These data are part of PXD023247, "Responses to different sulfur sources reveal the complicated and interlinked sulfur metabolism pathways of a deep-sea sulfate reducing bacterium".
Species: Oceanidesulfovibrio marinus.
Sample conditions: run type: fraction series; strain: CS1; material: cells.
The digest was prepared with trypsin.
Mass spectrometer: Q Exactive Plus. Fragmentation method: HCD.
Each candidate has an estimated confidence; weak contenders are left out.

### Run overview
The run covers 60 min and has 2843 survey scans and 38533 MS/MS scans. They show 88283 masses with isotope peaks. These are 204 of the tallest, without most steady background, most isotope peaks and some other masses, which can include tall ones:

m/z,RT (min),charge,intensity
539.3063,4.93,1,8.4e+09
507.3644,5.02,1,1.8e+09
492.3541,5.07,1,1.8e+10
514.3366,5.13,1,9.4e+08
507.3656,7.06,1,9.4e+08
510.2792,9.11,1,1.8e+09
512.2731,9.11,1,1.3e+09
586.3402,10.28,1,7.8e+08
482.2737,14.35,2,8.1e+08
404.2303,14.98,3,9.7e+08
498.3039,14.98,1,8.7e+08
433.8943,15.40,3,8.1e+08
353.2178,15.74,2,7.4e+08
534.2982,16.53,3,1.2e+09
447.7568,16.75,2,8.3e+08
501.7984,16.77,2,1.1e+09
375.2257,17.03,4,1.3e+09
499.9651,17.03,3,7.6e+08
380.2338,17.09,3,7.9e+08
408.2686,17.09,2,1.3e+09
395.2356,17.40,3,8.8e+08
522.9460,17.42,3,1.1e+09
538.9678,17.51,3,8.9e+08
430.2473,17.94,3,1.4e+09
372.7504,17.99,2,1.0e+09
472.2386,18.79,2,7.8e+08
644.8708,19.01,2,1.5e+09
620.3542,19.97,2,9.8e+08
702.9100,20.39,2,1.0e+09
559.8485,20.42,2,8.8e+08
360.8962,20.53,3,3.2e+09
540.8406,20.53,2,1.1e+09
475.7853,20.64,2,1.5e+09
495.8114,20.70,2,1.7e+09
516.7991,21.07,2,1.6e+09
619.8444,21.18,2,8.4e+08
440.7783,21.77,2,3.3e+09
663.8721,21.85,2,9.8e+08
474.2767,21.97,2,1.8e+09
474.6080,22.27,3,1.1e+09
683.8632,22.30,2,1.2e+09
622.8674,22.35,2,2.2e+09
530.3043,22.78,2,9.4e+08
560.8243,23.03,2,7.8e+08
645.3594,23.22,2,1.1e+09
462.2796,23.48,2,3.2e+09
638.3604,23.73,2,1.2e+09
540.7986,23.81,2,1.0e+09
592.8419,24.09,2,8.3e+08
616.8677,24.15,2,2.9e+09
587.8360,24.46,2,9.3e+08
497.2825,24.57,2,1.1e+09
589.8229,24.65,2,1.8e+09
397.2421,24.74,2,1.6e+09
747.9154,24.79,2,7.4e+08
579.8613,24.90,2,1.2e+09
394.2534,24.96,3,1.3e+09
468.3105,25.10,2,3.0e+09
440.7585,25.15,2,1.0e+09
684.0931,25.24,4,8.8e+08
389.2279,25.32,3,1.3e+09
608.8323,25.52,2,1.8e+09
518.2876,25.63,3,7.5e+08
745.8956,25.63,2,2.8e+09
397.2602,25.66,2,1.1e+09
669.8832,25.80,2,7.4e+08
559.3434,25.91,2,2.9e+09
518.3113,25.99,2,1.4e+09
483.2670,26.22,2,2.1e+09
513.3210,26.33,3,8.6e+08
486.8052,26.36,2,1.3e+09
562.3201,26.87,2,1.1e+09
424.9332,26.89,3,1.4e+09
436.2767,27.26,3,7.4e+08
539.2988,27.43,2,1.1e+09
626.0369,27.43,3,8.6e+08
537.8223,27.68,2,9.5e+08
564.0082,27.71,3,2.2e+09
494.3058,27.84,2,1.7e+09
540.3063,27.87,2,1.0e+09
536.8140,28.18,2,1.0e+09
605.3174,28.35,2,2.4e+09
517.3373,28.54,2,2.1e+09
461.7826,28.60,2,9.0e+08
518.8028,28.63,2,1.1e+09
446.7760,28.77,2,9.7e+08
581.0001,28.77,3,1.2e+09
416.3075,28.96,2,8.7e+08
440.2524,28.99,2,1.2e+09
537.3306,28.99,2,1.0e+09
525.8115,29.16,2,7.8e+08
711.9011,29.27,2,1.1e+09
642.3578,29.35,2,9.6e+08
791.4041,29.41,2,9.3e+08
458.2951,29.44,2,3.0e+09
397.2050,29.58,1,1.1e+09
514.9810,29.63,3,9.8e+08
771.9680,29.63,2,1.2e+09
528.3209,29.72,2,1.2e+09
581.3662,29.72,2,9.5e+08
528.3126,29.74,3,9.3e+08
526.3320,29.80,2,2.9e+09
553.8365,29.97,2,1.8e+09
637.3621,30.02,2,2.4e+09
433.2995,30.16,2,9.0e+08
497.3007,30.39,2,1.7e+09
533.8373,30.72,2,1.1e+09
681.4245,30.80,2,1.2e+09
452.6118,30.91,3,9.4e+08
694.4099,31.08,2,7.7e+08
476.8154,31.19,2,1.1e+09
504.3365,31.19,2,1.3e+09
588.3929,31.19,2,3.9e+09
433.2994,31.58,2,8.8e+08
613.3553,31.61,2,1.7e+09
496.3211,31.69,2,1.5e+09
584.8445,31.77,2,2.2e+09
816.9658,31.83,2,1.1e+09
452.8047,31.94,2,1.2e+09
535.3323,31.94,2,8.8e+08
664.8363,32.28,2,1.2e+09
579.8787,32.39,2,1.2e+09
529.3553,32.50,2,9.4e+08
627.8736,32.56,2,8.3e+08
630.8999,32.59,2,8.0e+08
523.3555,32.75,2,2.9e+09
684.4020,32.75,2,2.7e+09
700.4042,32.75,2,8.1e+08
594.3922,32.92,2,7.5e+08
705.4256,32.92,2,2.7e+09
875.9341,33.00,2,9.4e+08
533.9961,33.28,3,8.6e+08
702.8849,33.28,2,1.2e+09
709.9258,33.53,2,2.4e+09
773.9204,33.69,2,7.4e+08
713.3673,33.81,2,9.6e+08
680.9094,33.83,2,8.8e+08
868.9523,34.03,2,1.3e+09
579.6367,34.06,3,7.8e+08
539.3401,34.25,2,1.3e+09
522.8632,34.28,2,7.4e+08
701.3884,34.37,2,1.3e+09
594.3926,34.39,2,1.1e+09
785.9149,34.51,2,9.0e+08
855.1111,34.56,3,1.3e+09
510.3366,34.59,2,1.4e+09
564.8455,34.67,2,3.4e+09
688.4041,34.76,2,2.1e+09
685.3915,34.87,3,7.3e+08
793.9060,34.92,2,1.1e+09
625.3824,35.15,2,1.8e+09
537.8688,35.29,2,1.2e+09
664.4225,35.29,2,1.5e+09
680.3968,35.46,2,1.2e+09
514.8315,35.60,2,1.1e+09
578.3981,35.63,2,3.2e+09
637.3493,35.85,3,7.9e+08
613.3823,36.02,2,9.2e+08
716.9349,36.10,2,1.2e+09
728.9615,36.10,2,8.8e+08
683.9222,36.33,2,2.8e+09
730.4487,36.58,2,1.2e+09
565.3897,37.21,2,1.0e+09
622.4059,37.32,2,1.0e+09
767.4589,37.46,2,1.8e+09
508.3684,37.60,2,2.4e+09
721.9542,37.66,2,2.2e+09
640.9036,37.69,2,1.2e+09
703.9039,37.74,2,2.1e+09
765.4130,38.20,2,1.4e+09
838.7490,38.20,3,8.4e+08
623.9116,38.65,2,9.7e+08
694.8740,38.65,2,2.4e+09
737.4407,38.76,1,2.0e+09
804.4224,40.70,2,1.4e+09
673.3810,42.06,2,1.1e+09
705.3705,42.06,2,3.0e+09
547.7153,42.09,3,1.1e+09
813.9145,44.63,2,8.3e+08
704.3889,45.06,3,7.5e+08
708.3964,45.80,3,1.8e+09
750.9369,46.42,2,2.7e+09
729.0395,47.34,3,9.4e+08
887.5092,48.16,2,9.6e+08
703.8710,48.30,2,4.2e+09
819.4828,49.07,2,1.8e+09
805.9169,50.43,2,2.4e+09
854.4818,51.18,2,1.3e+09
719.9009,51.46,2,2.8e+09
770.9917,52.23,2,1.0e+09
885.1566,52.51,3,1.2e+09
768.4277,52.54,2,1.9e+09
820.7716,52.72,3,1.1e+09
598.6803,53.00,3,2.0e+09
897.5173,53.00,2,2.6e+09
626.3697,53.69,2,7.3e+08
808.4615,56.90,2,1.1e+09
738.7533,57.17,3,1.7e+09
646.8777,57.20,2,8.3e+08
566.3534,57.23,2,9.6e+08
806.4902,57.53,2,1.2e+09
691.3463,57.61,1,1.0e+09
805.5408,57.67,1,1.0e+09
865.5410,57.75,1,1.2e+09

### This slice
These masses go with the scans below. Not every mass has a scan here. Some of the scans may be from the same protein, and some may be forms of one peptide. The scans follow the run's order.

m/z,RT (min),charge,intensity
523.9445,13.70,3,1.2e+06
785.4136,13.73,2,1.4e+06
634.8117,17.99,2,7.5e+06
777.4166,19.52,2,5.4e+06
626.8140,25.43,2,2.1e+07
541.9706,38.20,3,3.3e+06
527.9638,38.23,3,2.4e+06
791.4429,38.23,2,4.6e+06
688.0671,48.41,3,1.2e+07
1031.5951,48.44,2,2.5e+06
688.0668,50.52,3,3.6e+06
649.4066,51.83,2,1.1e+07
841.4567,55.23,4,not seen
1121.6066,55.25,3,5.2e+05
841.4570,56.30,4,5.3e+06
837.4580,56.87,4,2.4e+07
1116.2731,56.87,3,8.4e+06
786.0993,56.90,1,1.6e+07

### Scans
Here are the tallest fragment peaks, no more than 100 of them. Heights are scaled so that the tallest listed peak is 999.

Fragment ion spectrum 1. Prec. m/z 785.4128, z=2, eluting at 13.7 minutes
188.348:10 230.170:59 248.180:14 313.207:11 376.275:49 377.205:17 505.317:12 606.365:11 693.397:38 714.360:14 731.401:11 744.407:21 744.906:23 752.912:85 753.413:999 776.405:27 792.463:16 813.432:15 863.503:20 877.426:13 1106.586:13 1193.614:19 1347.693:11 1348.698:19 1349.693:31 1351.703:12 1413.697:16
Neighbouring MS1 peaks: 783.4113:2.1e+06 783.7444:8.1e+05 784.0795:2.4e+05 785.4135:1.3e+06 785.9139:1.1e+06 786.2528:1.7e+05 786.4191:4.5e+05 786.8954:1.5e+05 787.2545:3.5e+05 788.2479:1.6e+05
Candidates: {"(+229.16)-M(+15.99)SNEAVSTEK(+229.16)": "very likely, 90%"}
From: RidA family protein (E8L03_07315, A0ABX6NDS1)
Explained peaks: 376.275 is y_1 | 505.317 is y_2 | 606.365 is y_3 | 693.397 is y_4 | 792.463 is y_5 | 863.503 is y_6 | 1106.586 is y_8 | 1193.614 is y_9 | 377.205 is b_1 | 877.426 is b_6 | 714.360 is b_5-CH4SO | 813.432 is b_6-CH4SO | 753.413 is precursor-CH4SO++ | 776.405 is precursor-H2O++ | 230.170 is cleaved tag

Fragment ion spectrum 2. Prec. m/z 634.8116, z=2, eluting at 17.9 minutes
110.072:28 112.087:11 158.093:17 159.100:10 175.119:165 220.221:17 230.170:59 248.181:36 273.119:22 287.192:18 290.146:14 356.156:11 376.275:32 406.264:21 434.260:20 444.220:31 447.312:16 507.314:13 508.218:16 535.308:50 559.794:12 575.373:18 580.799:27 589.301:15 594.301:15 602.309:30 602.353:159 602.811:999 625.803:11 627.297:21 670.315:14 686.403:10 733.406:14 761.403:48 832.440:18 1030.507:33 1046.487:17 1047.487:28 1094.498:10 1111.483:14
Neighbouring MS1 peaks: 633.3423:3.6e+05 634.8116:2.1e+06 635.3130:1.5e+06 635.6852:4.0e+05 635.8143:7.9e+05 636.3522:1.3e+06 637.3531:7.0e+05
Candidates: {"(+229.16)-GFTPEAM(+15.99)DR": "near certain, 99%"}
From: Two-component system response regulator (DQK91_03675, A0A6P1ZL05)
Explained peaks: 175.119 is y_1 | 290.146 is y_2 | 508.218 is y_4 | 287.192 is b_1 | 434.260 is b_2 | 535.308 is b_3 | 761.403 is b_5 | 832.440 is b_6 | 1094.498 is b_8 | 158.093 is y_1-NH3 | 273.119 is y_2-NH3 | 444.220 is y_4-CH4SO | 670.315 is y_6-CH4SO | 1030.507 is b_8-CH4SO | 406.264 is a_2 | 507.314 is a_3 | 733.406 is a_5 | 602.811 is precursor-CH4SO++ | 625.803 is precursor-H2O++ | 112.087 is immonium R-NH3 | 230.170 is cleaved tag

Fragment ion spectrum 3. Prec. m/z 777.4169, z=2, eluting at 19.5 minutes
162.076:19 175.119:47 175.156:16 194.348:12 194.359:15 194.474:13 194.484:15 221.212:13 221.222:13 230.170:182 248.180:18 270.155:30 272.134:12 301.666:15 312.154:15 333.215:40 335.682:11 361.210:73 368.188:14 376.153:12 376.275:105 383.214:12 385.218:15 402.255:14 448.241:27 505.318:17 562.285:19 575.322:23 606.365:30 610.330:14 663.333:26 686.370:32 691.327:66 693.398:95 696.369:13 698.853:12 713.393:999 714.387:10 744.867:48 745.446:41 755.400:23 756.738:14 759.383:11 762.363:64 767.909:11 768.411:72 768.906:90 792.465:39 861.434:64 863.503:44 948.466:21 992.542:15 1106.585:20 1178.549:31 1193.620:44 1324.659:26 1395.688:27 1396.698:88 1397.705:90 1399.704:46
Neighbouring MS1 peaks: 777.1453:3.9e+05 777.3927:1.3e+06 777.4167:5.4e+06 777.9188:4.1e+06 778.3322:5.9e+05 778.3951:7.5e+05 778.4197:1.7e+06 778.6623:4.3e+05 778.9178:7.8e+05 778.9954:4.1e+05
Compared with scan 1, this peptide measures about 15.99 Da lighter. The peaks in common include scan 1's y_1, y_2, y_3, y_4, y_5, y_6, y_8 and y_9. Moved by the same mass: scan 1's b_1 to 361.210, b_6 to 861.434.
Candidates: {"(+229.16)-MSNEAVSTEK(+229.16)": "near certain, 99%"}
From: RidA family protein (E8L03_07315, A0ABX6NDS1)
Explained peaks: 376.275 is y_1 | 505.318 is y_2 | 606.365 is y_3 | 693.398 is y_4 | 792.465 is y_5 | 863.503 is y_6 | 992.542 is y_7 | 1106.585 is y_8 | 1193.620 is y_9 | 361.210 is b_1 | 448.241 is b_2 | 562.285 is b_3 | 691.327 is b_4 | 762.363 is b_5 | 861.434 is b_6 | 948.466 is b_7 | 1178.549 is b_9 | 333.215 is a_1 | 663.333 is a_4 | 768.411 is precursor-H2O++ | 768.906 is precursor-NH3++ | 230.170 is cleaved tag

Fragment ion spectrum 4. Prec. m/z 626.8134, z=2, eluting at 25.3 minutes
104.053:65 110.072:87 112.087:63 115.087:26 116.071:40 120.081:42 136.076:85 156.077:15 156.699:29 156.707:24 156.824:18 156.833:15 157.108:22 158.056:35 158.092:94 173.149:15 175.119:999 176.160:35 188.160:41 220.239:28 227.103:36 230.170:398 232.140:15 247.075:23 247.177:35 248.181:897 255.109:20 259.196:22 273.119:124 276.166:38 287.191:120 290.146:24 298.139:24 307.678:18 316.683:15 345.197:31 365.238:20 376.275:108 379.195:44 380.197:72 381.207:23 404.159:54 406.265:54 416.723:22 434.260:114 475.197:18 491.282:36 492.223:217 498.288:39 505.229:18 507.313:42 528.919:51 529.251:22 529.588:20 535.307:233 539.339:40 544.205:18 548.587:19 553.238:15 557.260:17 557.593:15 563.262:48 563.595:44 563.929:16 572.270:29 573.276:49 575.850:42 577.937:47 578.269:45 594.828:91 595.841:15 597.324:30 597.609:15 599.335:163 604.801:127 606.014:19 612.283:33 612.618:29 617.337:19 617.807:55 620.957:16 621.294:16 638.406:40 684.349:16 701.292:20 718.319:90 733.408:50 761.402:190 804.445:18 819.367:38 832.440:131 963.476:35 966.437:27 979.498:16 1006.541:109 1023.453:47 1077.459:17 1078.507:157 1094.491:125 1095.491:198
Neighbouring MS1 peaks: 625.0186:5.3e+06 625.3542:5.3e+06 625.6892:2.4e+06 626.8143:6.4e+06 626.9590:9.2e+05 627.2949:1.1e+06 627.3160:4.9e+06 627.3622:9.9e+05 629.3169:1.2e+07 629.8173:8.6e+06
Compared with scan 2, the neutral mass is about 16.00 Da lighter. Recurring here: that scan's b_1, b_2, b_3, b_5, b_6, y_1 and y_2. Shifted by that mass: scan 2's b_8 to 1078.507, y_4 to 492.223.
Candidates: {"(+229.16)-GFTPEAMDR": "near certain, 99%"}
From: Two-component system response regulator (DQK91_03675, A0A6P1ZL05)
Explained peaks: 175.119 is y_1 | 290.146 is y_2 | 492.223 is y_4 | 718.319 is y_6 | 819.367 is y_7 | 966.437 is y_8 | 287.191 is b_1 | 434.260 is b_2 | 535.307 is b_3 | 761.402 is b_5 | 832.440 is b_6 | 963.476 is b_7 | 1078.507 is b_8 | 157.108 is y_1-H2O | 158.092 is y_1-NH3 | 273.119 is y_2-NH3 | 404.159 is y_3-NH3 | 475.197 is y_4-NH3 | 701.292 is y_6-NH3 | 259.196 is a_1 | 406.265 is a_2 | 507.313 is a_3 | 733.408 is a_5 | 804.445 is a_6 | 617.807 is precursor-H2O++ | 227.103 is internal-PE | 247.075 is internal-MD | 298.139 is internal-PEA | 544.205 is internal-PEAMD | 104.053 is immonium M | 112.087 is immonium R-NH3 | 120.081 is immonium F | 230.170 is cleaved tag

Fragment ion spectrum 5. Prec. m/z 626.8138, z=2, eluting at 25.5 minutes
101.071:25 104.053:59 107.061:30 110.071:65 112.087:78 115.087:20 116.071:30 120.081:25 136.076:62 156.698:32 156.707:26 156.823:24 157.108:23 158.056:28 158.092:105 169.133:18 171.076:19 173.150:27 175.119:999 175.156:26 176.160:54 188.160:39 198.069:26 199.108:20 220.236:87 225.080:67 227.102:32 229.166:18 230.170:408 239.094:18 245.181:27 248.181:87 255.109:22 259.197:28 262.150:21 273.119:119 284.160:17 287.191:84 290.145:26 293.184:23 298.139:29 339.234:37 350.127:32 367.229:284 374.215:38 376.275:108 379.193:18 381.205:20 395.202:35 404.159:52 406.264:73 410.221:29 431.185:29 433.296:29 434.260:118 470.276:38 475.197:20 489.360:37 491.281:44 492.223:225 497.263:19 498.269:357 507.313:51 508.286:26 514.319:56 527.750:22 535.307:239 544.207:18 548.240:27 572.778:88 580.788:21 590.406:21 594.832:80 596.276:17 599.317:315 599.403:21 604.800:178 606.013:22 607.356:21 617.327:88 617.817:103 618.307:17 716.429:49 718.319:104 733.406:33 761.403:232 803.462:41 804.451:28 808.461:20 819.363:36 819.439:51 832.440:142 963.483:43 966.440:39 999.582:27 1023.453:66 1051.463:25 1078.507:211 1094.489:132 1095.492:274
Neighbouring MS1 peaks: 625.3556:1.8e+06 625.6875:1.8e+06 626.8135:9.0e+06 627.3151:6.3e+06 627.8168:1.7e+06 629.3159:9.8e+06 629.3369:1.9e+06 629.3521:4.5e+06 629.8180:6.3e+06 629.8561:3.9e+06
The same precursor as scan 4 and at about the same time. The peaks in common include that scan's b_7, b_8, y_1, y_2, y_4, y_6, y_7 and y_8.
Candidates: {"(+229.16)-GFTPEAMDR": "near certain, 99%"}
From: Two-component system response regulator (DQK91_03675, A0A6P1ZL05)
Explained peaks: 175.119 is y_1 | 290.145 is y_2 | 492.223 is y_4 | 718.319 is y_6 | 819.363 is y_7 | 966.440 is y_8 | 287.191 is b_1 | 434.260 is b_2 | 535.307 is b_3 | 761.403 is b_5 | 832.440 is b_6 | 963.483 is b_7 | 1078.507 is b_8 | 157.108 is y_1-H2O | 158.092 is y_1-NH3 | 273.119 is y_2-NH3 | 404.159 is y_3-NH3 | 475.197 is y_4-NH3 | 259.197 is a_1 | 406.264 is a_2 | 507.313 is a_3 | 733.406 is a_5 | 199.108 is internal-TP | 227.102 is internal-PE | 298.139 is internal-PEA | 544.207 is internal-PEAMD | 104.053 is immonium M | 112.087 is immonium R-NH3 | 120.081 is immonium F | 230.170 is cleaved tag

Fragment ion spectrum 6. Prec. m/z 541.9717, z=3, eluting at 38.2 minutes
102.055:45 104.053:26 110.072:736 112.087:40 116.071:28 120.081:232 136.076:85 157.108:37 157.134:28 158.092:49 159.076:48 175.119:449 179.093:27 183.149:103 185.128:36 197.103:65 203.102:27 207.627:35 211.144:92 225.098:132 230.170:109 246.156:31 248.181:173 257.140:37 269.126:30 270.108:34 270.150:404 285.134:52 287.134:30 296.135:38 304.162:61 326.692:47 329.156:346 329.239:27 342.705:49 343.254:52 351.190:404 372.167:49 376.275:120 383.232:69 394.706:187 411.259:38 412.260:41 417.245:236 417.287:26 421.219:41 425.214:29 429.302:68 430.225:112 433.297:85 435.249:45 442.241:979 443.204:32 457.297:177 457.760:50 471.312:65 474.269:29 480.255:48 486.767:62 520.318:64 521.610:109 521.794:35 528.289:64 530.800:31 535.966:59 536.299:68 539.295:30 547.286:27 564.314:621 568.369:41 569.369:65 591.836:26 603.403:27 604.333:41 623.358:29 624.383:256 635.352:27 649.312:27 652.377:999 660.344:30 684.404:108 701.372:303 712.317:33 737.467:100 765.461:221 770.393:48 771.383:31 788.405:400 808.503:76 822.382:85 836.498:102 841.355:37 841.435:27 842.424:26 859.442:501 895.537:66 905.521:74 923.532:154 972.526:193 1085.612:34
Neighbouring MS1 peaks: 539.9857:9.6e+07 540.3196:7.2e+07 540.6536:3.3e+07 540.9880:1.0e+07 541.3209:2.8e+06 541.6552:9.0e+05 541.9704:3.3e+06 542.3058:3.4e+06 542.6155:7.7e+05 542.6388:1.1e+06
Candidates: {"RGDIPLLASHFLER": "near certain, 99%"}
From: Two-component system response regulator (DQK91_03675, A0A6P1ZL05)
Explained peaks: 175.119 is y_1 | 304.162 is y_2 | 417.245 is y_3 | 564.314 is y_4 | 701.372 is y_5 | 351.190 is y_5++ | 788.405 is y_6 | 394.706 is y_6++ | 859.442 is y_7 | 430.225 is y_7++ | 972.526 is y_8 | 486.767 is y_8++ | 1085.612 is y_9 | 591.836 is y_10++ | 329.156 is b_3 | 442.241 is b_4 | 539.295 is b_5 | 270.150 is b_5++ | 652.377 is b_6 | 326.692 is b_6++ | 765.461 is b_7 | 383.232 is b_7++ | 836.498 is b_8 | 923.532 is b_9 | 530.800 is b_10++ | 604.333 is b_11++ | 157.108 is y_1-H2O | 158.092 is y_1-NH3 | 287.134 is y_2-NH3 | 547.286 is y_4-NH3 | 770.393 is y_6-H2O | 771.383 is y_6-NH3 | 841.435 is y_7-H2O | 421.219 is y_7-H2O++ | 197.103 is b_2-NH3 | 425.214 is b_4-NH3 | 635.352 is b_6-NH3 | 905.521 is b_9-H2O | 521.794 is b_10-H2O++ | 624.383 is a_6 | 737.467 is a_7 | 808.503 is a_8 | 895.537 is a_9 | 535.966 is precursor-H2O+++ | 536.299 is precursor-NH3+++ | 157.134 is internal-LA-CO | 159.076 is internal-AS | 183.149 is internal-IP-CO | 185.128 is internal-LA | 211.144 is internal-IP | 225.098 is internal-SH | 257.140 is internal-HF-CO | 285.134 is internal-HF | 296.135 is internal-ASH | 372.167 is internal-SHF | 443.204 is internal-ASHF | 102.055 is immonium E | 110.072 is immonium H | 112.087 is immonium R-NH3 | 120.081 is immonium F

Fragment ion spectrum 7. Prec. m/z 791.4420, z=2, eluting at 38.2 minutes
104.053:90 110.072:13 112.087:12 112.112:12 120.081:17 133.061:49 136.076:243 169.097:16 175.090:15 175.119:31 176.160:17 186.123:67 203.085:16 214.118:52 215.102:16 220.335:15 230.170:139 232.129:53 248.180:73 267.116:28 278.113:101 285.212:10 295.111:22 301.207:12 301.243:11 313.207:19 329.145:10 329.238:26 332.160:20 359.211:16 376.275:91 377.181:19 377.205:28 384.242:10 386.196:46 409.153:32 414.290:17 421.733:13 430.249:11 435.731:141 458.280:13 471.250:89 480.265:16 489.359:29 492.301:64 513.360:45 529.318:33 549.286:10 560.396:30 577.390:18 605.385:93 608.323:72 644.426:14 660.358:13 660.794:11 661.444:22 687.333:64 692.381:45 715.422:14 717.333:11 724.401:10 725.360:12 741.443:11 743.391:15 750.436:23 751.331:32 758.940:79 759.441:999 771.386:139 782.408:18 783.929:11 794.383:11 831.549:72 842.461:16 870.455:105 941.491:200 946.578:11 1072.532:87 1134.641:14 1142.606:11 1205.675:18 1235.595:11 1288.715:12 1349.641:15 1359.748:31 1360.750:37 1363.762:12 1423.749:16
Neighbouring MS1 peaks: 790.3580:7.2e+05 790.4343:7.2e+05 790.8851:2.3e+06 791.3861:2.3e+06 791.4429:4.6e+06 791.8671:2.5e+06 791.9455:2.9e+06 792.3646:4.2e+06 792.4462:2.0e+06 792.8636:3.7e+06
Candidates: {"(+229.16)-M(+15.99)AGMDGLTALK(+229.16)": "very likely, 90%"}
From: Two-component system response regulator (DQK91_03675, A0A6P1ZL05)
Explained peaks: 376.275 is y_1 | 489.359 is y_2 | 560.396 is y_3 | 661.444 is y_4 | 831.549 is y_6 | 946.578 is y_7 | 1134.641 is y_9 | 1205.675 is y_10 | 377.205 is b_1 | 751.331 is b_5 | 384.242 is b_2-CH4SO | 687.333 is b_5-CH4SO | 1142.606 is b_10-CH4SO | 759.441 is precursor-CH4SO++ | 104.053 is immonium M | 230.170 is cleaved tag

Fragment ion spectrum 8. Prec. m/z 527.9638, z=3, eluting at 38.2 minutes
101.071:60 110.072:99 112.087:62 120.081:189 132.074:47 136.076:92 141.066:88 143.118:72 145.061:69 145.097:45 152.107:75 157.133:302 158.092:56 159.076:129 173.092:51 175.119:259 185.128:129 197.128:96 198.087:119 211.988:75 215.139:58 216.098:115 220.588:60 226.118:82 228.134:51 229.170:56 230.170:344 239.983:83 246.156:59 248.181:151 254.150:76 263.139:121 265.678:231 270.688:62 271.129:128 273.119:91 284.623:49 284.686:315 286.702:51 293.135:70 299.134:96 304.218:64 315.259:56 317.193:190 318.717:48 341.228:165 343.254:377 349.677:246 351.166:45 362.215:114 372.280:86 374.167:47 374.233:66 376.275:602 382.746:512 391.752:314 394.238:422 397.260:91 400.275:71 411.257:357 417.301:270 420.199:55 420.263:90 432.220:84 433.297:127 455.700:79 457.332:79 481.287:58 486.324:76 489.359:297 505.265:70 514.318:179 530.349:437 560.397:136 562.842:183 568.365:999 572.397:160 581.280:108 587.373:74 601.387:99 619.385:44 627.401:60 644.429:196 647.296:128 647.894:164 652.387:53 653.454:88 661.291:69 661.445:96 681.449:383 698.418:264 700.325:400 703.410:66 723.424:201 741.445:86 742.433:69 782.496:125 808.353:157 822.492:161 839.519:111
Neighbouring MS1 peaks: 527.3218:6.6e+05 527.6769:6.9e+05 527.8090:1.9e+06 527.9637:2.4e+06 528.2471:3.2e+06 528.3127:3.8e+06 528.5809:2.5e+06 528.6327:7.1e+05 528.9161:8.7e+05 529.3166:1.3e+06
Same neutral mass as scan 7, at another charge and at about the same time. The peaks in common include scan 7's y_1, y_2, y_3 and y_4.
Candidates: {"(+229.16)-M(+15.99)AGMDGLTALK(+229.16)": "very likely, 85%"}
From: Two-component system response regulator (DQK91_03675, A0A6P1ZL05)
Explained peaks: 376.275 is y_1 | 489.359 is y_2 | 560.397 is y_3 | 661.445 is y_4 | 505.265 is b_3 | 808.353 is b_6 | 230.170 is cleaved tag

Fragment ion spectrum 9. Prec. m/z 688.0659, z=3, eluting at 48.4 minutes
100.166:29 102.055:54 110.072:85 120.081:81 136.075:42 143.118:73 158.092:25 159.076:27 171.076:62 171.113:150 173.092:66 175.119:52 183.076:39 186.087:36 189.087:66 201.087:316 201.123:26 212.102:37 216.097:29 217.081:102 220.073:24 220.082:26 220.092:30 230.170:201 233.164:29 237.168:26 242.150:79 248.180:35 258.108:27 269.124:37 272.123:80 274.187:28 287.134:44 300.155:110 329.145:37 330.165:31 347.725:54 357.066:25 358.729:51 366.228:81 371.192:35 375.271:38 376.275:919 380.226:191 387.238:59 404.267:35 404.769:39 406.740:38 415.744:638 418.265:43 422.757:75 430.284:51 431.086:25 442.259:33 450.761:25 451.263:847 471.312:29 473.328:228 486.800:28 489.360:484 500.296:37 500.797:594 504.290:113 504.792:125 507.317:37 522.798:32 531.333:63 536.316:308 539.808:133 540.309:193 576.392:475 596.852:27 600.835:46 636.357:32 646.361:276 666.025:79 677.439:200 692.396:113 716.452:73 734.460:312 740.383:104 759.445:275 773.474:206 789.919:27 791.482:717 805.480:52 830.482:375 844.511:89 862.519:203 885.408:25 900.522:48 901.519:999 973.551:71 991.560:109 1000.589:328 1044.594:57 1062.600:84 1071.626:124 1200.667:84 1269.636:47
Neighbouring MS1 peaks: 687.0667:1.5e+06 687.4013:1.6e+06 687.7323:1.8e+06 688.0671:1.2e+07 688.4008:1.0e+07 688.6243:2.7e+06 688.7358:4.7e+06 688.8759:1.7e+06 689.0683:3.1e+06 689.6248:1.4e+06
Candidates: {"(+229.16)-SLTN(+0.98)LAAVAEAGGTSLK(+229.16)": "near certain, 99%"}
From: RidA family protein (E8L03_07315, A0ABX6NDS1)
Explained peaks: 376.275 is y_1 | 489.360 is y_2 | 576.392 is y_3 | 677.439 is y_4 | 734.460 is y_5 | 791.482 is y_6 | 862.519 is y_7 | 991.560 is y_8 | 1062.600 is y_9 | 430.284 is b_2 | 531.333 is b_3 | 646.361 is b_4 | 759.445 is b_5 | 830.482 is b_6 | 901.519 is b_7 | 1000.589 is b_8 | 1071.626 is b_9 | 1200.667 is b_10 | 716.452 is y_5-H2O | 358.729 is y_5-H2O++ | 773.474 is y_6-H2O | 387.238 is y_6-H2O++ | 844.511 is y_7-H2O | 422.757 is y_7-H2O++ | 973.551 is y_8-H2O | 1044.594 is y_9-H2O | 522.798 is y_9-H2O++ | 143.118 is internal-AV-CO | 159.076 is internal-GT | 171.076 is internal-TS-H2O | 171.113 is internal-AV | 173.092 is internal-AE-CO | 183.076 is internal-AE-H2O | 186.087 is internal-AGG | 189.087 is internal-TS | 201.087 is internal-AE | 201.123 is internal-SL | 216.097 is internal-GGT | 217.081 is internal-TN(+0.98) | 242.150 is internal-AAV | 258.108 is internal-EAG | 272.123 is internal-AEA | 287.134 is internal-AGGT | 300.155 is internal-N(+0.98)LA | 329.145 is internal-AEAG | 330.165 is internal-LTN(+0.98) | 371.192 is internal-N(+0.98)LAA | 102.055 is immonium E | 230.170 is cleaved tag

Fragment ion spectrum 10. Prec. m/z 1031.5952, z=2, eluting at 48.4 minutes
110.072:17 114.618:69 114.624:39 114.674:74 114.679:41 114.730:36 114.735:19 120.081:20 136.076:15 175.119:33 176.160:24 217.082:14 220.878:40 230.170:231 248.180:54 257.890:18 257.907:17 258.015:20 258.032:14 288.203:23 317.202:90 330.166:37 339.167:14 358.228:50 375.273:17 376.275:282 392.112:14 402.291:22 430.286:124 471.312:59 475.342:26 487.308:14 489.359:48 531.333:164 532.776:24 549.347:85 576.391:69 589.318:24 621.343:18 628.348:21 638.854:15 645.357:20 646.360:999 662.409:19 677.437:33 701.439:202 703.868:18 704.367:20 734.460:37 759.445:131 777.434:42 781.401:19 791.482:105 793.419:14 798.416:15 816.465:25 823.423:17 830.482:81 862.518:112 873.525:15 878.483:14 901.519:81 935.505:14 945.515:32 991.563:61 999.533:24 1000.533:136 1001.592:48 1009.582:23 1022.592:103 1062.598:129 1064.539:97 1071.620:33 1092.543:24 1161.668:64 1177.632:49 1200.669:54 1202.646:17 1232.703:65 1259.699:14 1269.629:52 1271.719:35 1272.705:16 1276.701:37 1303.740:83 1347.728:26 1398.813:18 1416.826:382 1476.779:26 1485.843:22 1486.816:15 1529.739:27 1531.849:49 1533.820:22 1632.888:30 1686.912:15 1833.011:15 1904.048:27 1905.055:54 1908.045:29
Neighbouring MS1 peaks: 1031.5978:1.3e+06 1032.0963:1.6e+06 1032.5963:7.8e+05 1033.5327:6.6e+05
The same neutral mass as scan 9, in a different charge state and at about the same time. The peaks in common include that scan's y_2, y_3, y_4, y_5, y_6, y_7, y_8 and y_9.
Candidates: {"(+229.16)-SLTN(+0.98)LAAVAEAGGTSLK(+229.16)": "near certain, 99%"}
From: RidA family protein (E8L03_07315, A0ABX6NDS1)
Explained peaks: 376.275 is y_1 | 489.359 is y_2 | 576.391 is y_3 | 677.437 is y_4 | 734.460 is y_5 | 791.482 is y_6 | 862.518 is y_7 | 991.563 is y_8 | 1062.598 is y_9 | 1161.668 is y_10 | 1232.703 is y_11 | 1303.740 is y_12 | 1416.826 is y_13 | 1531.849 is y_14 | 1632.888 is y_15 | 317.202 is b_1 | 430.286 is b_2 | 531.333 is b_3 | 646.360 is b_4 | 759.445 is b_5 | 830.482 is b_6 | 901.519 is b_7 | 1071.620 is b_9 | 1200.669 is b_10 | 1686.912 is b_16 | 1398.813 is y_13-H2O | 628.348 is b_4-H2O | 402.291 is a_2 | 873.525 is a_7 | 1022.592 is precursor-H2O++ | 217.082 is internal-TN(+0.98) | 330.166 is internal-LTN(+0.98) | 230.170 is cleaved tag

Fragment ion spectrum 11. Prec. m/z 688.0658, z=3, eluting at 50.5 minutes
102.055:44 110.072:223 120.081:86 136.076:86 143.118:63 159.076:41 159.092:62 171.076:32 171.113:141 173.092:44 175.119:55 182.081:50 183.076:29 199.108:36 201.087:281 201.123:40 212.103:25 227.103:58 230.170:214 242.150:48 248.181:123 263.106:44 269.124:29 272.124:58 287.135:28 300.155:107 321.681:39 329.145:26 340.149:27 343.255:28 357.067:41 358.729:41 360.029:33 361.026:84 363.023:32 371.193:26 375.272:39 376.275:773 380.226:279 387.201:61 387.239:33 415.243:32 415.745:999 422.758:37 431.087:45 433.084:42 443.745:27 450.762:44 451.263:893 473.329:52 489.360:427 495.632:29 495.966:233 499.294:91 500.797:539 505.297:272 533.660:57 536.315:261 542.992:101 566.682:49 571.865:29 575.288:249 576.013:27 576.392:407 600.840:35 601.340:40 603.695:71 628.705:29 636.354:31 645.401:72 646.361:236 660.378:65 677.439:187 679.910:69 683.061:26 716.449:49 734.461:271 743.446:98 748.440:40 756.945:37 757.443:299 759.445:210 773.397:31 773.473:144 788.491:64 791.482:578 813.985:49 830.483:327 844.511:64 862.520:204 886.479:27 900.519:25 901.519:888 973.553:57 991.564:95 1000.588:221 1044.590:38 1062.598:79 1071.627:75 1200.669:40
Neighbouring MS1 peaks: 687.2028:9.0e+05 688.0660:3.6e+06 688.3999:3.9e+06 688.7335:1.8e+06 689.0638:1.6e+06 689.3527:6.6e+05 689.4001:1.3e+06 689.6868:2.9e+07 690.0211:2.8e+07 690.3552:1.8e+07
Same neutral mass as scan 10, in a different charge state, but 2 min later. Recurring here: scan 10's y_2, y_3, y_4, y_5, y_6, y_7, y_8 and y_9.
Candidates: {"(+229.16)-SLTN(+0.98)LAAVAEAGGTSLK(+229.16)": "very likely, 95%"}
From: RidA family protein (E8L03_07315, A0ABX6NDS1)
Explained peaks: 376.275 is y_1 | 489.360 is y_2 | 576.392 is y_3 | 677.439 is y_4 | 734.461 is y_5 | 791.482 is y_6 | 862.520 is y_7 | 991.564 is y_8 | 1062.598 is y_9 | 646.361 is b_4 | 759.445 is b_5 | 830.483 is b_6 | 901.519 is b_7 | 1000.588 is b_8 | 1071.627 is b_9 | 1200.669 is b_10 | 716.449 is y_5-H2O | 358.729 is y_5-H2O++ | 773.473 is y_6-H2O | 387.239 is y_6-H2O++ | 844.511 is y_7-H2O | 422.758 is y_7-H2O++ | 973.553 is y_8-H2O | 1044.590 is y_9-H2O | 143.118 is internal-AV-CO | 159.076 is internal-GT | 171.113 is internal-AV | 173.092 is internal-AE-CO | 183.076 is internal-AE-H2O | 201.087 is internal-AE | 201.123 is internal-SL | 242.150 is internal-AAV | 272.124 is internal-AEA | 287.135 is internal-AGGT | 300.155 is internal-N(+0.98)LA | 329.145 is internal-AEAG | 371.193 is internal-N(+0.98)LAA | 102.055 is immonium E | 230.170 is cleaved tag

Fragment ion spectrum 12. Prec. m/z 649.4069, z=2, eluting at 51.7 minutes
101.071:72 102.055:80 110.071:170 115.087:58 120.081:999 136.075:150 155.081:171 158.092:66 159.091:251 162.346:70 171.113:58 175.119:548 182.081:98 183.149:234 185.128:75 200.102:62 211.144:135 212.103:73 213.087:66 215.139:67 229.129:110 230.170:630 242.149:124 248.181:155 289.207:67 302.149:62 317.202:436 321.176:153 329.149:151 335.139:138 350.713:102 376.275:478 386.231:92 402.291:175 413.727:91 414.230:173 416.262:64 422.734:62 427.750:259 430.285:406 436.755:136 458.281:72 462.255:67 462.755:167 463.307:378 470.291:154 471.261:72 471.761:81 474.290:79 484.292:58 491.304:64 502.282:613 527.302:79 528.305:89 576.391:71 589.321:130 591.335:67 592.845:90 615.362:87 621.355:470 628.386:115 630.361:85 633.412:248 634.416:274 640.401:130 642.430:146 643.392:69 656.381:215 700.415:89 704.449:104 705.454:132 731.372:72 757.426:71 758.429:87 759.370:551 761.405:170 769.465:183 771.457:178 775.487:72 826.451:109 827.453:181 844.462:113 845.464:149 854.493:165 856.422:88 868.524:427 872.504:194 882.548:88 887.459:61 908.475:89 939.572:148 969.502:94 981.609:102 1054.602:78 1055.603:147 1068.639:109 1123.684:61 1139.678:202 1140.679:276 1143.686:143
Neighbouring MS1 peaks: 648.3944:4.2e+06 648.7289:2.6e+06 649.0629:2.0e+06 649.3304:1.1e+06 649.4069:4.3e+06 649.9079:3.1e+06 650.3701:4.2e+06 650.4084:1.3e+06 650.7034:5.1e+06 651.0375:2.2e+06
Candidates: not identified
Seems to contain ions of: (+229.16)-ELGVESPLLAAGLSK(+229.16), 3+, precursor 648.06. Ions: 376.275 is y_1 | 463.307 is y_2 | 576.391 is y_3 | 628.386 is b_4 | 633.412 is y_4 | 704.449 is y_5 | 757.426 is b_5 | 775.487 is y_6 | 844.462 is b_6 | 1054.602 is b_8

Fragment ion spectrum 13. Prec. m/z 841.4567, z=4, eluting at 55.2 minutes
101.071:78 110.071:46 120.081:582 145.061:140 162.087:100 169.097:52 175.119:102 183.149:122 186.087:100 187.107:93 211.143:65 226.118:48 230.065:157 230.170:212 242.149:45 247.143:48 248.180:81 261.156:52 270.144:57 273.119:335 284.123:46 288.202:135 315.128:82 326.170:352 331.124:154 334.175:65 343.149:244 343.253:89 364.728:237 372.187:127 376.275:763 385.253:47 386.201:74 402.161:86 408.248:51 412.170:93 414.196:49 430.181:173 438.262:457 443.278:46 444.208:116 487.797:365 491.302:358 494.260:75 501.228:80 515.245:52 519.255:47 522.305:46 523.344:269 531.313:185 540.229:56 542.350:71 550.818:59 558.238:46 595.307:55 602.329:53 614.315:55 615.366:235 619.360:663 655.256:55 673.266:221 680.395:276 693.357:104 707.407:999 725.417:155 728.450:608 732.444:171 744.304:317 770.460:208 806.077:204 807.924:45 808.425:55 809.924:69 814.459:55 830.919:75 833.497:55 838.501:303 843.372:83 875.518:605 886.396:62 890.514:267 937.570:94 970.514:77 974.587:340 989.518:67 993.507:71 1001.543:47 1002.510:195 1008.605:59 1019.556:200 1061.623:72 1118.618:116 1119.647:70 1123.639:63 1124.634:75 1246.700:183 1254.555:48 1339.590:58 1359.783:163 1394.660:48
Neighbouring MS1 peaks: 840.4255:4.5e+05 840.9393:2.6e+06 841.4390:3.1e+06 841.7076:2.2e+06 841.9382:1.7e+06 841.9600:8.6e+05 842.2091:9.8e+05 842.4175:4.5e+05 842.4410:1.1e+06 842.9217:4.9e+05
Candidates: {"(+229.16)-TGNLLFVSGQLPIDPATGSM(+15.99)VEGTIQDK(+229.16)": "near certain, 99%"}
From: RidA family protein (E8L03_07315, A0ABX6NDS1)
Explained peaks: 376.275 is y_1 | 491.302 is y_2 | 619.360 is y_3 | 732.444 is y_4 | 833.497 is y_5 | 890.514 is y_6 | 1019.556 is y_7 | 1002.510 is y_17++ | 615.366 is b_4 | 728.450 is b_5 | 875.518 is b_6 | 974.587 is b_7 | 1061.623 is b_8 | 1246.700 is b_10 | 1359.783 is b_11 | 602.329 is y_3-NH3 | 408.248 is y_5-H2O++ | 1001.543 is y_7-H2O | 830.919 is y_14-H2O++ | 970.514 is y_17-CH4SO++ | 993.507 is y_17-H2O++ | 270.144 is internal-PAT | 273.119 is internal-SGQ | 284.123 is internal-DPA | 326.170 is internal-PID | 334.175 is internal-FVS | 372.187 is internal-VSGQ | 386.201 is internal-SGQL | 414.196 is internal-PATGS | 494.260 is internal-PIDPA | 595.307 is internal-PIDPAT | 101.071 is immonium Q | 120.081 is immonium F | 230.170 is cleaved tag

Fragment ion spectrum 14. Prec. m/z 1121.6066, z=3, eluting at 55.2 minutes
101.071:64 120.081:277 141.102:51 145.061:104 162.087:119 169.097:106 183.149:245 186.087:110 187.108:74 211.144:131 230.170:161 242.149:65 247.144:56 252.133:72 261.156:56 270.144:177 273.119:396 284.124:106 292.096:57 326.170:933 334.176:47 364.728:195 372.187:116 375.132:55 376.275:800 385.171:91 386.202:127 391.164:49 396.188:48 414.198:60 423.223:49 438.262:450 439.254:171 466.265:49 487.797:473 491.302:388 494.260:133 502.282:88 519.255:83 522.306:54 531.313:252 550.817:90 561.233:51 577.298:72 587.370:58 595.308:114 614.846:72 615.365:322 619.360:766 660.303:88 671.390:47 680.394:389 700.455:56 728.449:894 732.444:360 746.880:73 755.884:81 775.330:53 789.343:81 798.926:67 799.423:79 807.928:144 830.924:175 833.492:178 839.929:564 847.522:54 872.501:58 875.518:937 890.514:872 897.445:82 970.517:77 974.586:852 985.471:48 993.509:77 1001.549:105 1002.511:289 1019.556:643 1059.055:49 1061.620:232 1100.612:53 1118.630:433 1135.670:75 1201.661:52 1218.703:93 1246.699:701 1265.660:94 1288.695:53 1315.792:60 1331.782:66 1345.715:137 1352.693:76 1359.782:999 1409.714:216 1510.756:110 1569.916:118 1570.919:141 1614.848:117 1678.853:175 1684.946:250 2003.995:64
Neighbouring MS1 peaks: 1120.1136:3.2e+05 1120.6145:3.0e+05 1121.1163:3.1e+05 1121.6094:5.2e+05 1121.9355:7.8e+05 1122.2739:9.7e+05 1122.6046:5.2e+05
The same neutral mass as scan 13, at another charge and at about the same time. The peaks in common include that scan's y_1, y_2, y_3, y_4, y_5, y_6, y_7 and y_17++.
Candidates: {"(+229.16)-TGNLLFVSGQLPIDPATGSM(+15.99)VEGTIQDK(+229.16)": "near certain, 99%"}
From: RidA family protein (E8L03_07315, A0ABX6NDS1)
Explained peaks: 376.275 is y_1 | 491.302 is y_2 | 619.360 is y_3 | 732.444 is y_4 | 833.492 is y_5 | 890.514 is y_6 | 1019.556 is y_7 | 1265.660 is y_9 | 1352.693 is y_10 | 1409.714 is y_11 | 1510.756 is y_12 | 755.884 is y_12++ | 1678.853 is y_14 | 839.929 is y_14++ | 897.445 is y_15++ | 1002.511 is y_17++ | 1059.055 is y_18++ | 502.282 is b_3 | 615.365 is b_4 | 728.449 is b_5 | 875.518 is b_6 | 974.586 is b_7 | 1061.620 is b_8 | 1118.630 is b_9 | 1246.699 is b_10 | 1359.782 is b_11 | 1569.916 is b_13 | 1684.946 is b_14 | 872.501 is y_6-H2O | 1001.549 is y_7-H2O | 1201.661 is y_9-CH4SO | 1288.695 is y_10-CH4SO | 1345.715 is y_11-CH4SO | 746.880 is y_12-H2O++ | 1614.848 is y_14-CH4SO | 807.928 is y_14-CH4SO++ | 830.924 is y_14-H2O++ | 970.517 is y_17-CH4SO++ | 993.509 is y_17-H2O++ | 587.370 is a_4 | 700.455 is a_5 | 847.522 is a_6 | 1218.703 is a_10 | 1331.782 is a_11 | 141.102 is internal-PA-CO | 145.061 is internal-SG | 169.097 is internal-PA | 183.149 is internal-LP-CO | 186.087 is internal-GQ | 187.108 is internal-VS | 211.144 is internal-LP | 242.149 is internal-QL | 247.144 is internal-FV | 252.133 is internal-PAT-H2O | 270.144 is internal-PAT | 273.119 is internal-SGQ | 284.124 is internal-DPA | 292.096 is internal-GSM(+15.99) | 326.170 is internal-PID | 334.176 is internal-FVS | 372.187 is internal-VSGQ | 385.171 is internal-DPAT | 386.202 is internal-SGQL | 391.164 is internal-GSM(+15.99)V | 414.198 is internal-PATGS | 423.223 is internal-PIDP | 439.254 is internal-LPID | 494.260 is internal-PIDPA | 561.233 is internal-PATGSM(+15.99) | 595.308 is internal-PIDPAT | 101.071 is immonium Q | 120.081 is immonium F | 230.170 is cleaved tag | 1570.919 is b_13 M+1

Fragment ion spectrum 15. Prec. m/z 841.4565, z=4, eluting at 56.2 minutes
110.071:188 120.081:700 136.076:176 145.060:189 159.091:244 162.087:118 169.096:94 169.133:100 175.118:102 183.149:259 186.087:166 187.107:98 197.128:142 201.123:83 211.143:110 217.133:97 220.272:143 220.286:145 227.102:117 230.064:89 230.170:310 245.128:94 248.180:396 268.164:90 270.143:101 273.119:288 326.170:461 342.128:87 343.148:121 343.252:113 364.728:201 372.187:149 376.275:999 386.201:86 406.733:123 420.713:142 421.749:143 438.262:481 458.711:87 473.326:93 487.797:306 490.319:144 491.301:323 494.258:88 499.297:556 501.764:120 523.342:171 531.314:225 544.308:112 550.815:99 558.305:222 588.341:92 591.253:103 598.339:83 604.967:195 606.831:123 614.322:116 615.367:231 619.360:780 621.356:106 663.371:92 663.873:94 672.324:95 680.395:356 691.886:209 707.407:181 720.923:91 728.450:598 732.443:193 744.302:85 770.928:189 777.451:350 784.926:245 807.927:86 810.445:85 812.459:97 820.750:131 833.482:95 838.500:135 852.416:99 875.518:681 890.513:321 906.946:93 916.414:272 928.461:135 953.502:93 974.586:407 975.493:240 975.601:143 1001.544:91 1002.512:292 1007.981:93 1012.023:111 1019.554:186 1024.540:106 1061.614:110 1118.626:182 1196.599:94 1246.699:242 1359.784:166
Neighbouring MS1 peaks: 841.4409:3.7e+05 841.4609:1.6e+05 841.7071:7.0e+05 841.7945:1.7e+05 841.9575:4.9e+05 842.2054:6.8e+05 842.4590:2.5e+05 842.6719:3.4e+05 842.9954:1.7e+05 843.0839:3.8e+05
Same precursor as scan 13. The peaks in common include scan 13's b_11, y_1, y_2, y_3, y_4, y_6, y_7 and y_17++.
Candidates: {"(+229.16)-TGNLLFVSGQLPIDPATGSM(+15.99)VEGTIQDK(+229.16)": "near certain, 99%"}
From: RidA family protein (E8L03_07315, A0ABX6NDS1)
Explained peaks: 376.275 is y_1 | 491.301 is y_2 | 619.360 is y_3 | 732.443 is y_4 | 890.513 is y_6 | 1019.554 is y_7 | 1002.512 is y_17++ | 615.367 is b_4 | 728.450 is b_5 | 875.518 is b_6 | 974.586 is b_7 | 1061.614 is b_8 | 1246.699 is b_10 | 1359.784 is b_11 | 1001.544 is y_7-H2O | 501.764 is y_7-NH3++ | 550.815 is y_8-H2O++ | 598.339 is b_4-NH3 | 270.143 is internal-PAT | 273.119 is internal-SGQ | 326.170 is internal-PID | 372.187 is internal-VSGQ | 386.201 is internal-SGQL | 494.258 is internal-PIDPA | 120.081 is immonium F | 230.170 is cleaved tag

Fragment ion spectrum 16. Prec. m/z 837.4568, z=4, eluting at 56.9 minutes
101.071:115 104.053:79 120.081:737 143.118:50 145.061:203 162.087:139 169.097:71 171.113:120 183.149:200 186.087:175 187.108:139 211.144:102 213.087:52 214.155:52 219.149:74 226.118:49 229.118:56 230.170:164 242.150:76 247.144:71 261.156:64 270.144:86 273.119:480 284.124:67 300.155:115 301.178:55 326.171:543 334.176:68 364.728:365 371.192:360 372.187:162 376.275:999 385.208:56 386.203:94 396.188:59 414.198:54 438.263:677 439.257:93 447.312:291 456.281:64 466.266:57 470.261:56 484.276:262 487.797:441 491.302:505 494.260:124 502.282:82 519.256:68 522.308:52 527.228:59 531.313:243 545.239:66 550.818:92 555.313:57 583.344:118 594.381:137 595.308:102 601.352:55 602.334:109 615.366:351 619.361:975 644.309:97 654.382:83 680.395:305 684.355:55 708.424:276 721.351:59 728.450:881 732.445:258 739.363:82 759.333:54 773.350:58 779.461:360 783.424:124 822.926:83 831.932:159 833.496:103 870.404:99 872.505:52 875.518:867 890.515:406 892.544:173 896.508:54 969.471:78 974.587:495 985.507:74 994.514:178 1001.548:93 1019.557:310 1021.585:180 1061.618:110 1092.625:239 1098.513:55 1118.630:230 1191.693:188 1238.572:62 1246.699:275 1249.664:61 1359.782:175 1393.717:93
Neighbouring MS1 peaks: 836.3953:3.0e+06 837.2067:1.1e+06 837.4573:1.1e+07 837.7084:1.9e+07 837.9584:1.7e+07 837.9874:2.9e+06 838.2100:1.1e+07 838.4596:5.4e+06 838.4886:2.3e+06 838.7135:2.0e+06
Against scan 15, the neutral mass is about 16.00 Da lighter. The peaks in common include scan 15's b_10, b_11, y_1, y_2, y_3, y_4, y_6 and y_7. Shifted by that mass, divided by the ion's charge: scan 15's y_17++ to 994.514.
Candidates: {"(+229.16)-TGNLLFVSGQLPIDPATGSMVEGTIQDK(+229.16)": "near certain, 99%"}
From: RidA family protein (E8L03_07315, A0ABX6NDS1)
Explained peaks: 376.275 is y_1 | 491.302 is y_2 | 619.361 is y_3 | 732.445 is y_4 | 833.496 is y_5 | 890.515 is y_6 | 1019.557 is y_7 | 1249.664 is y_9 | 1393.717 is y_11 | 831.932 is y_14++ | 994.514 is y_17++ | 502.282 is b_3 | 615.366 is b_4 | 728.450 is b_5 | 875.518 is b_6 | 974.587 is b_7 | 1061.618 is b_8 | 1118.630 is b_9 | 1246.699 is b_10 | 1359.782 is b_11 | 601.352 is y_3-H2O | 602.334 is y_3-NH3 | 301.178 is y_3-H2O++ | 872.505 is y_6-H2O | 1001.548 is y_7-H2O | 822.926 is y_14-H2O++ | 985.507 is y_17-H2O++ | 484.276 is b_3-H2O | 145.061 is internal-SG | 169.097 is internal-PA | 183.149 is internal-LP-CO | 186.087 is internal-GQ | 187.108 is internal-VS | 211.144 is internal-LP | 213.087 is internal-DP | 214.155 is internal-QL-CO | 219.149 is internal-FV-CO | 229.118 is internal-ID | 242.150 is internal-QL | 247.144 is internal-FV | 270.144 is internal-PAT | 273.119 is internal-SGQ | 284.124 is internal-DPA | 326.171 is internal-PID | 334.176 is internal-FVS | 372.187 is internal-VSGQ | 386.203 is internal-SGQL | 414.198 is internal-PATGS | 439.257 is internal-LPID | 494.260 is internal-PIDPA | 545.239 is internal-PATGSM | 595.308 is internal-PIDPAT | 101.071 is immonium Q | 104.053 is immonium M | 120.081 is immonium F | 230.170 is cleaved tag

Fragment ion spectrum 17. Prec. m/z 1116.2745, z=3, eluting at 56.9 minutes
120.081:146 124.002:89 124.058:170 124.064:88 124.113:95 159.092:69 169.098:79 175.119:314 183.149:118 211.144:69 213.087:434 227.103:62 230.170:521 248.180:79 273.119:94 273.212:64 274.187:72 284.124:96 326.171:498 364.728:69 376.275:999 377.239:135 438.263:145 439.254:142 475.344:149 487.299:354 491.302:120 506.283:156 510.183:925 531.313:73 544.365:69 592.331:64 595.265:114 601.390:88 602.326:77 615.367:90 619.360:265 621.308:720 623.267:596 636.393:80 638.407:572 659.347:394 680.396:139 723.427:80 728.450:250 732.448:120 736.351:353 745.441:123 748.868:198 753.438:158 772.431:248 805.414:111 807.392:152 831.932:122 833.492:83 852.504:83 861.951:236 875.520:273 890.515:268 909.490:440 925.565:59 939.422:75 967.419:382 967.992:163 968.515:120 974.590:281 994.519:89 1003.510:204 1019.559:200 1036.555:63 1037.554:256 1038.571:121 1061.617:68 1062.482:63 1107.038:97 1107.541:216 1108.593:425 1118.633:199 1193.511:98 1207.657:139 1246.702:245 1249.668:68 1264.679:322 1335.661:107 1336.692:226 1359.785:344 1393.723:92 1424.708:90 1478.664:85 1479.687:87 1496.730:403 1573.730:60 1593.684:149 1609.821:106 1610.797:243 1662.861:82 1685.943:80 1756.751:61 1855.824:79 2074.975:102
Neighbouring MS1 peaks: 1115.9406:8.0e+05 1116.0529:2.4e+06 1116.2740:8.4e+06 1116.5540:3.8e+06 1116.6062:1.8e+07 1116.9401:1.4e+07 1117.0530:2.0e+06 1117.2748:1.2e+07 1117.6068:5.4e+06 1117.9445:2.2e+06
Same neutral mass as scan 16, in a different charge state and at about the same time. The peaks in common include scan 16's y_4, y_5, y_6, y_7, y_9, y_11, y_14++ and y_17++.
Candidates: {"(+229.16)-TGNLLFVSGQLPIDPATGSMVEGTIQDK(+229.16)": "near certain, 99%"}
From: RidA family protein (E8L03_07315, A0ABX6NDS1)
Explained peaks: 376.275 is y_1 | 491.302 is y_2 | 619.360 is y_3 | 732.448 is y_4 | 833.492 is y_5 | 890.515 is y_6 | 1019.559 is y_7 | 1249.668 is y_9 | 1336.692 is y_10 | 1393.723 is y_11 | 1662.861 is y_14 | 831.932 is y_14++ | 994.519 is y_17++ | 615.367 is b_4 | 728.450 is b_5 | 875.520 is b_6 | 974.590 is b_7 | 1061.617 is b_8 | 1118.633 is b_9 | 1246.702 is b_10 | 1359.785 is b_11 | 273.119 is internal-SGQ | 284.124 is internal-DPA | 326.171 is internal-PID | 439.254 is internal-LPID | 120.081 is immonium F | 230.170 is cleaved tag

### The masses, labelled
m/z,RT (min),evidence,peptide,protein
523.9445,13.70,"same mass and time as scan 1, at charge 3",(+229.16)-M(+15.99)SNEAVSTEK(+229.16),RidA family protein (A0ABX6NDS1)
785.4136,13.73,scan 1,(+229.16)-M(+15.99)SNEAVSTEK(+229.16),RidA family protein (A0ABX6NDS1)
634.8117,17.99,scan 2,(+229.16)-GFTPEAM(+15.99)DR,Two-component system response regulator (A0A6P1ZL05)
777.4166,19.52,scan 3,(+229.16)-MSNEAVSTEK(+229.16),RidA family protein (A0ABX6NDS1)
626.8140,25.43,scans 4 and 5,(+229.16)-GFTPEAMDR,Two-component system response regulator (A0A6P1ZL05)
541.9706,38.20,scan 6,RGDIPLLASHFLER,Two-component system response regulator (A0A6P1ZL05)
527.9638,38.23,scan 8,(+229.16)-M(+15.99)AGMDGLTALK(+229.16),Two-component system response regulator (A0A6P1ZL05)
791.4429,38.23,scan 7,(+229.16)-M(+15.99)AGMDGLTALK(+229.16),Two-component system response regulator (A0A6P1ZL05)
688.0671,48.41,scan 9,(+229.16)-SLTN(+0.98)LAAVAEAGGTSLK(+229.16),RidA family protein (A0ABX6NDS1)
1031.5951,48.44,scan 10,(+229.16)-SLTN(+0.98)LAAVAEAGGTSLK(+229.16),RidA family protein (A0ABX6NDS1)
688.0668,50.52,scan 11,(+229.16)-SLTN(+0.98)LAAVAEAGGTSLK(+229.16),RidA family protein (A0ABX6NDS1)
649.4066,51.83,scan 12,not assigned,-
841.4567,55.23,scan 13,(+229.16)-TGNLLFVSGQLPIDPATGSM(+15.99)VEGTIQDK(+229.16),RidA family protein (A0ABX6NDS1)
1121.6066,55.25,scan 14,(+229.16)-TGNLLFVSGQLPIDPATGSM(+15.99)VEGTIQDK(+229.16),RidA family protein (A0ABX6NDS1)
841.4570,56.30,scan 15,(+229.16)-TGNLLFVSGQLPIDPATGSM(+15.99)VEGTIQDK(+229.16),RidA family protein (A0ABX6NDS1)
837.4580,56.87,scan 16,(+229.16)-TGNLLFVSGQLPIDPATGSMVEGTIQDK(+229.16),RidA family protein (A0ABX6NDS1)
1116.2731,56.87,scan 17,(+229.16)-TGNLLFVSGQLPIDPATGSMVEGTIQDK(+229.16),RidA family protein (A0ABX6NDS1)
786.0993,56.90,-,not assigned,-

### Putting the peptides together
- Scans 1, 3, 9, 10, 11, 13, 14, 15, 16 and 17: 3 peptides of RidA family protein (E8L03_07315, A0ABX6NDS1). These scans cover residues 1-10, 24-51 and 55-71 of its 128 residues.
- Scans 2, 4, 5, 6, 7 and 8: 3 peptides of Two-component system response regulator (DQK91_03675, A0A6P1ZL05). These scans cover residues 55-65, 317-330 and 341-349 of its 449 residues.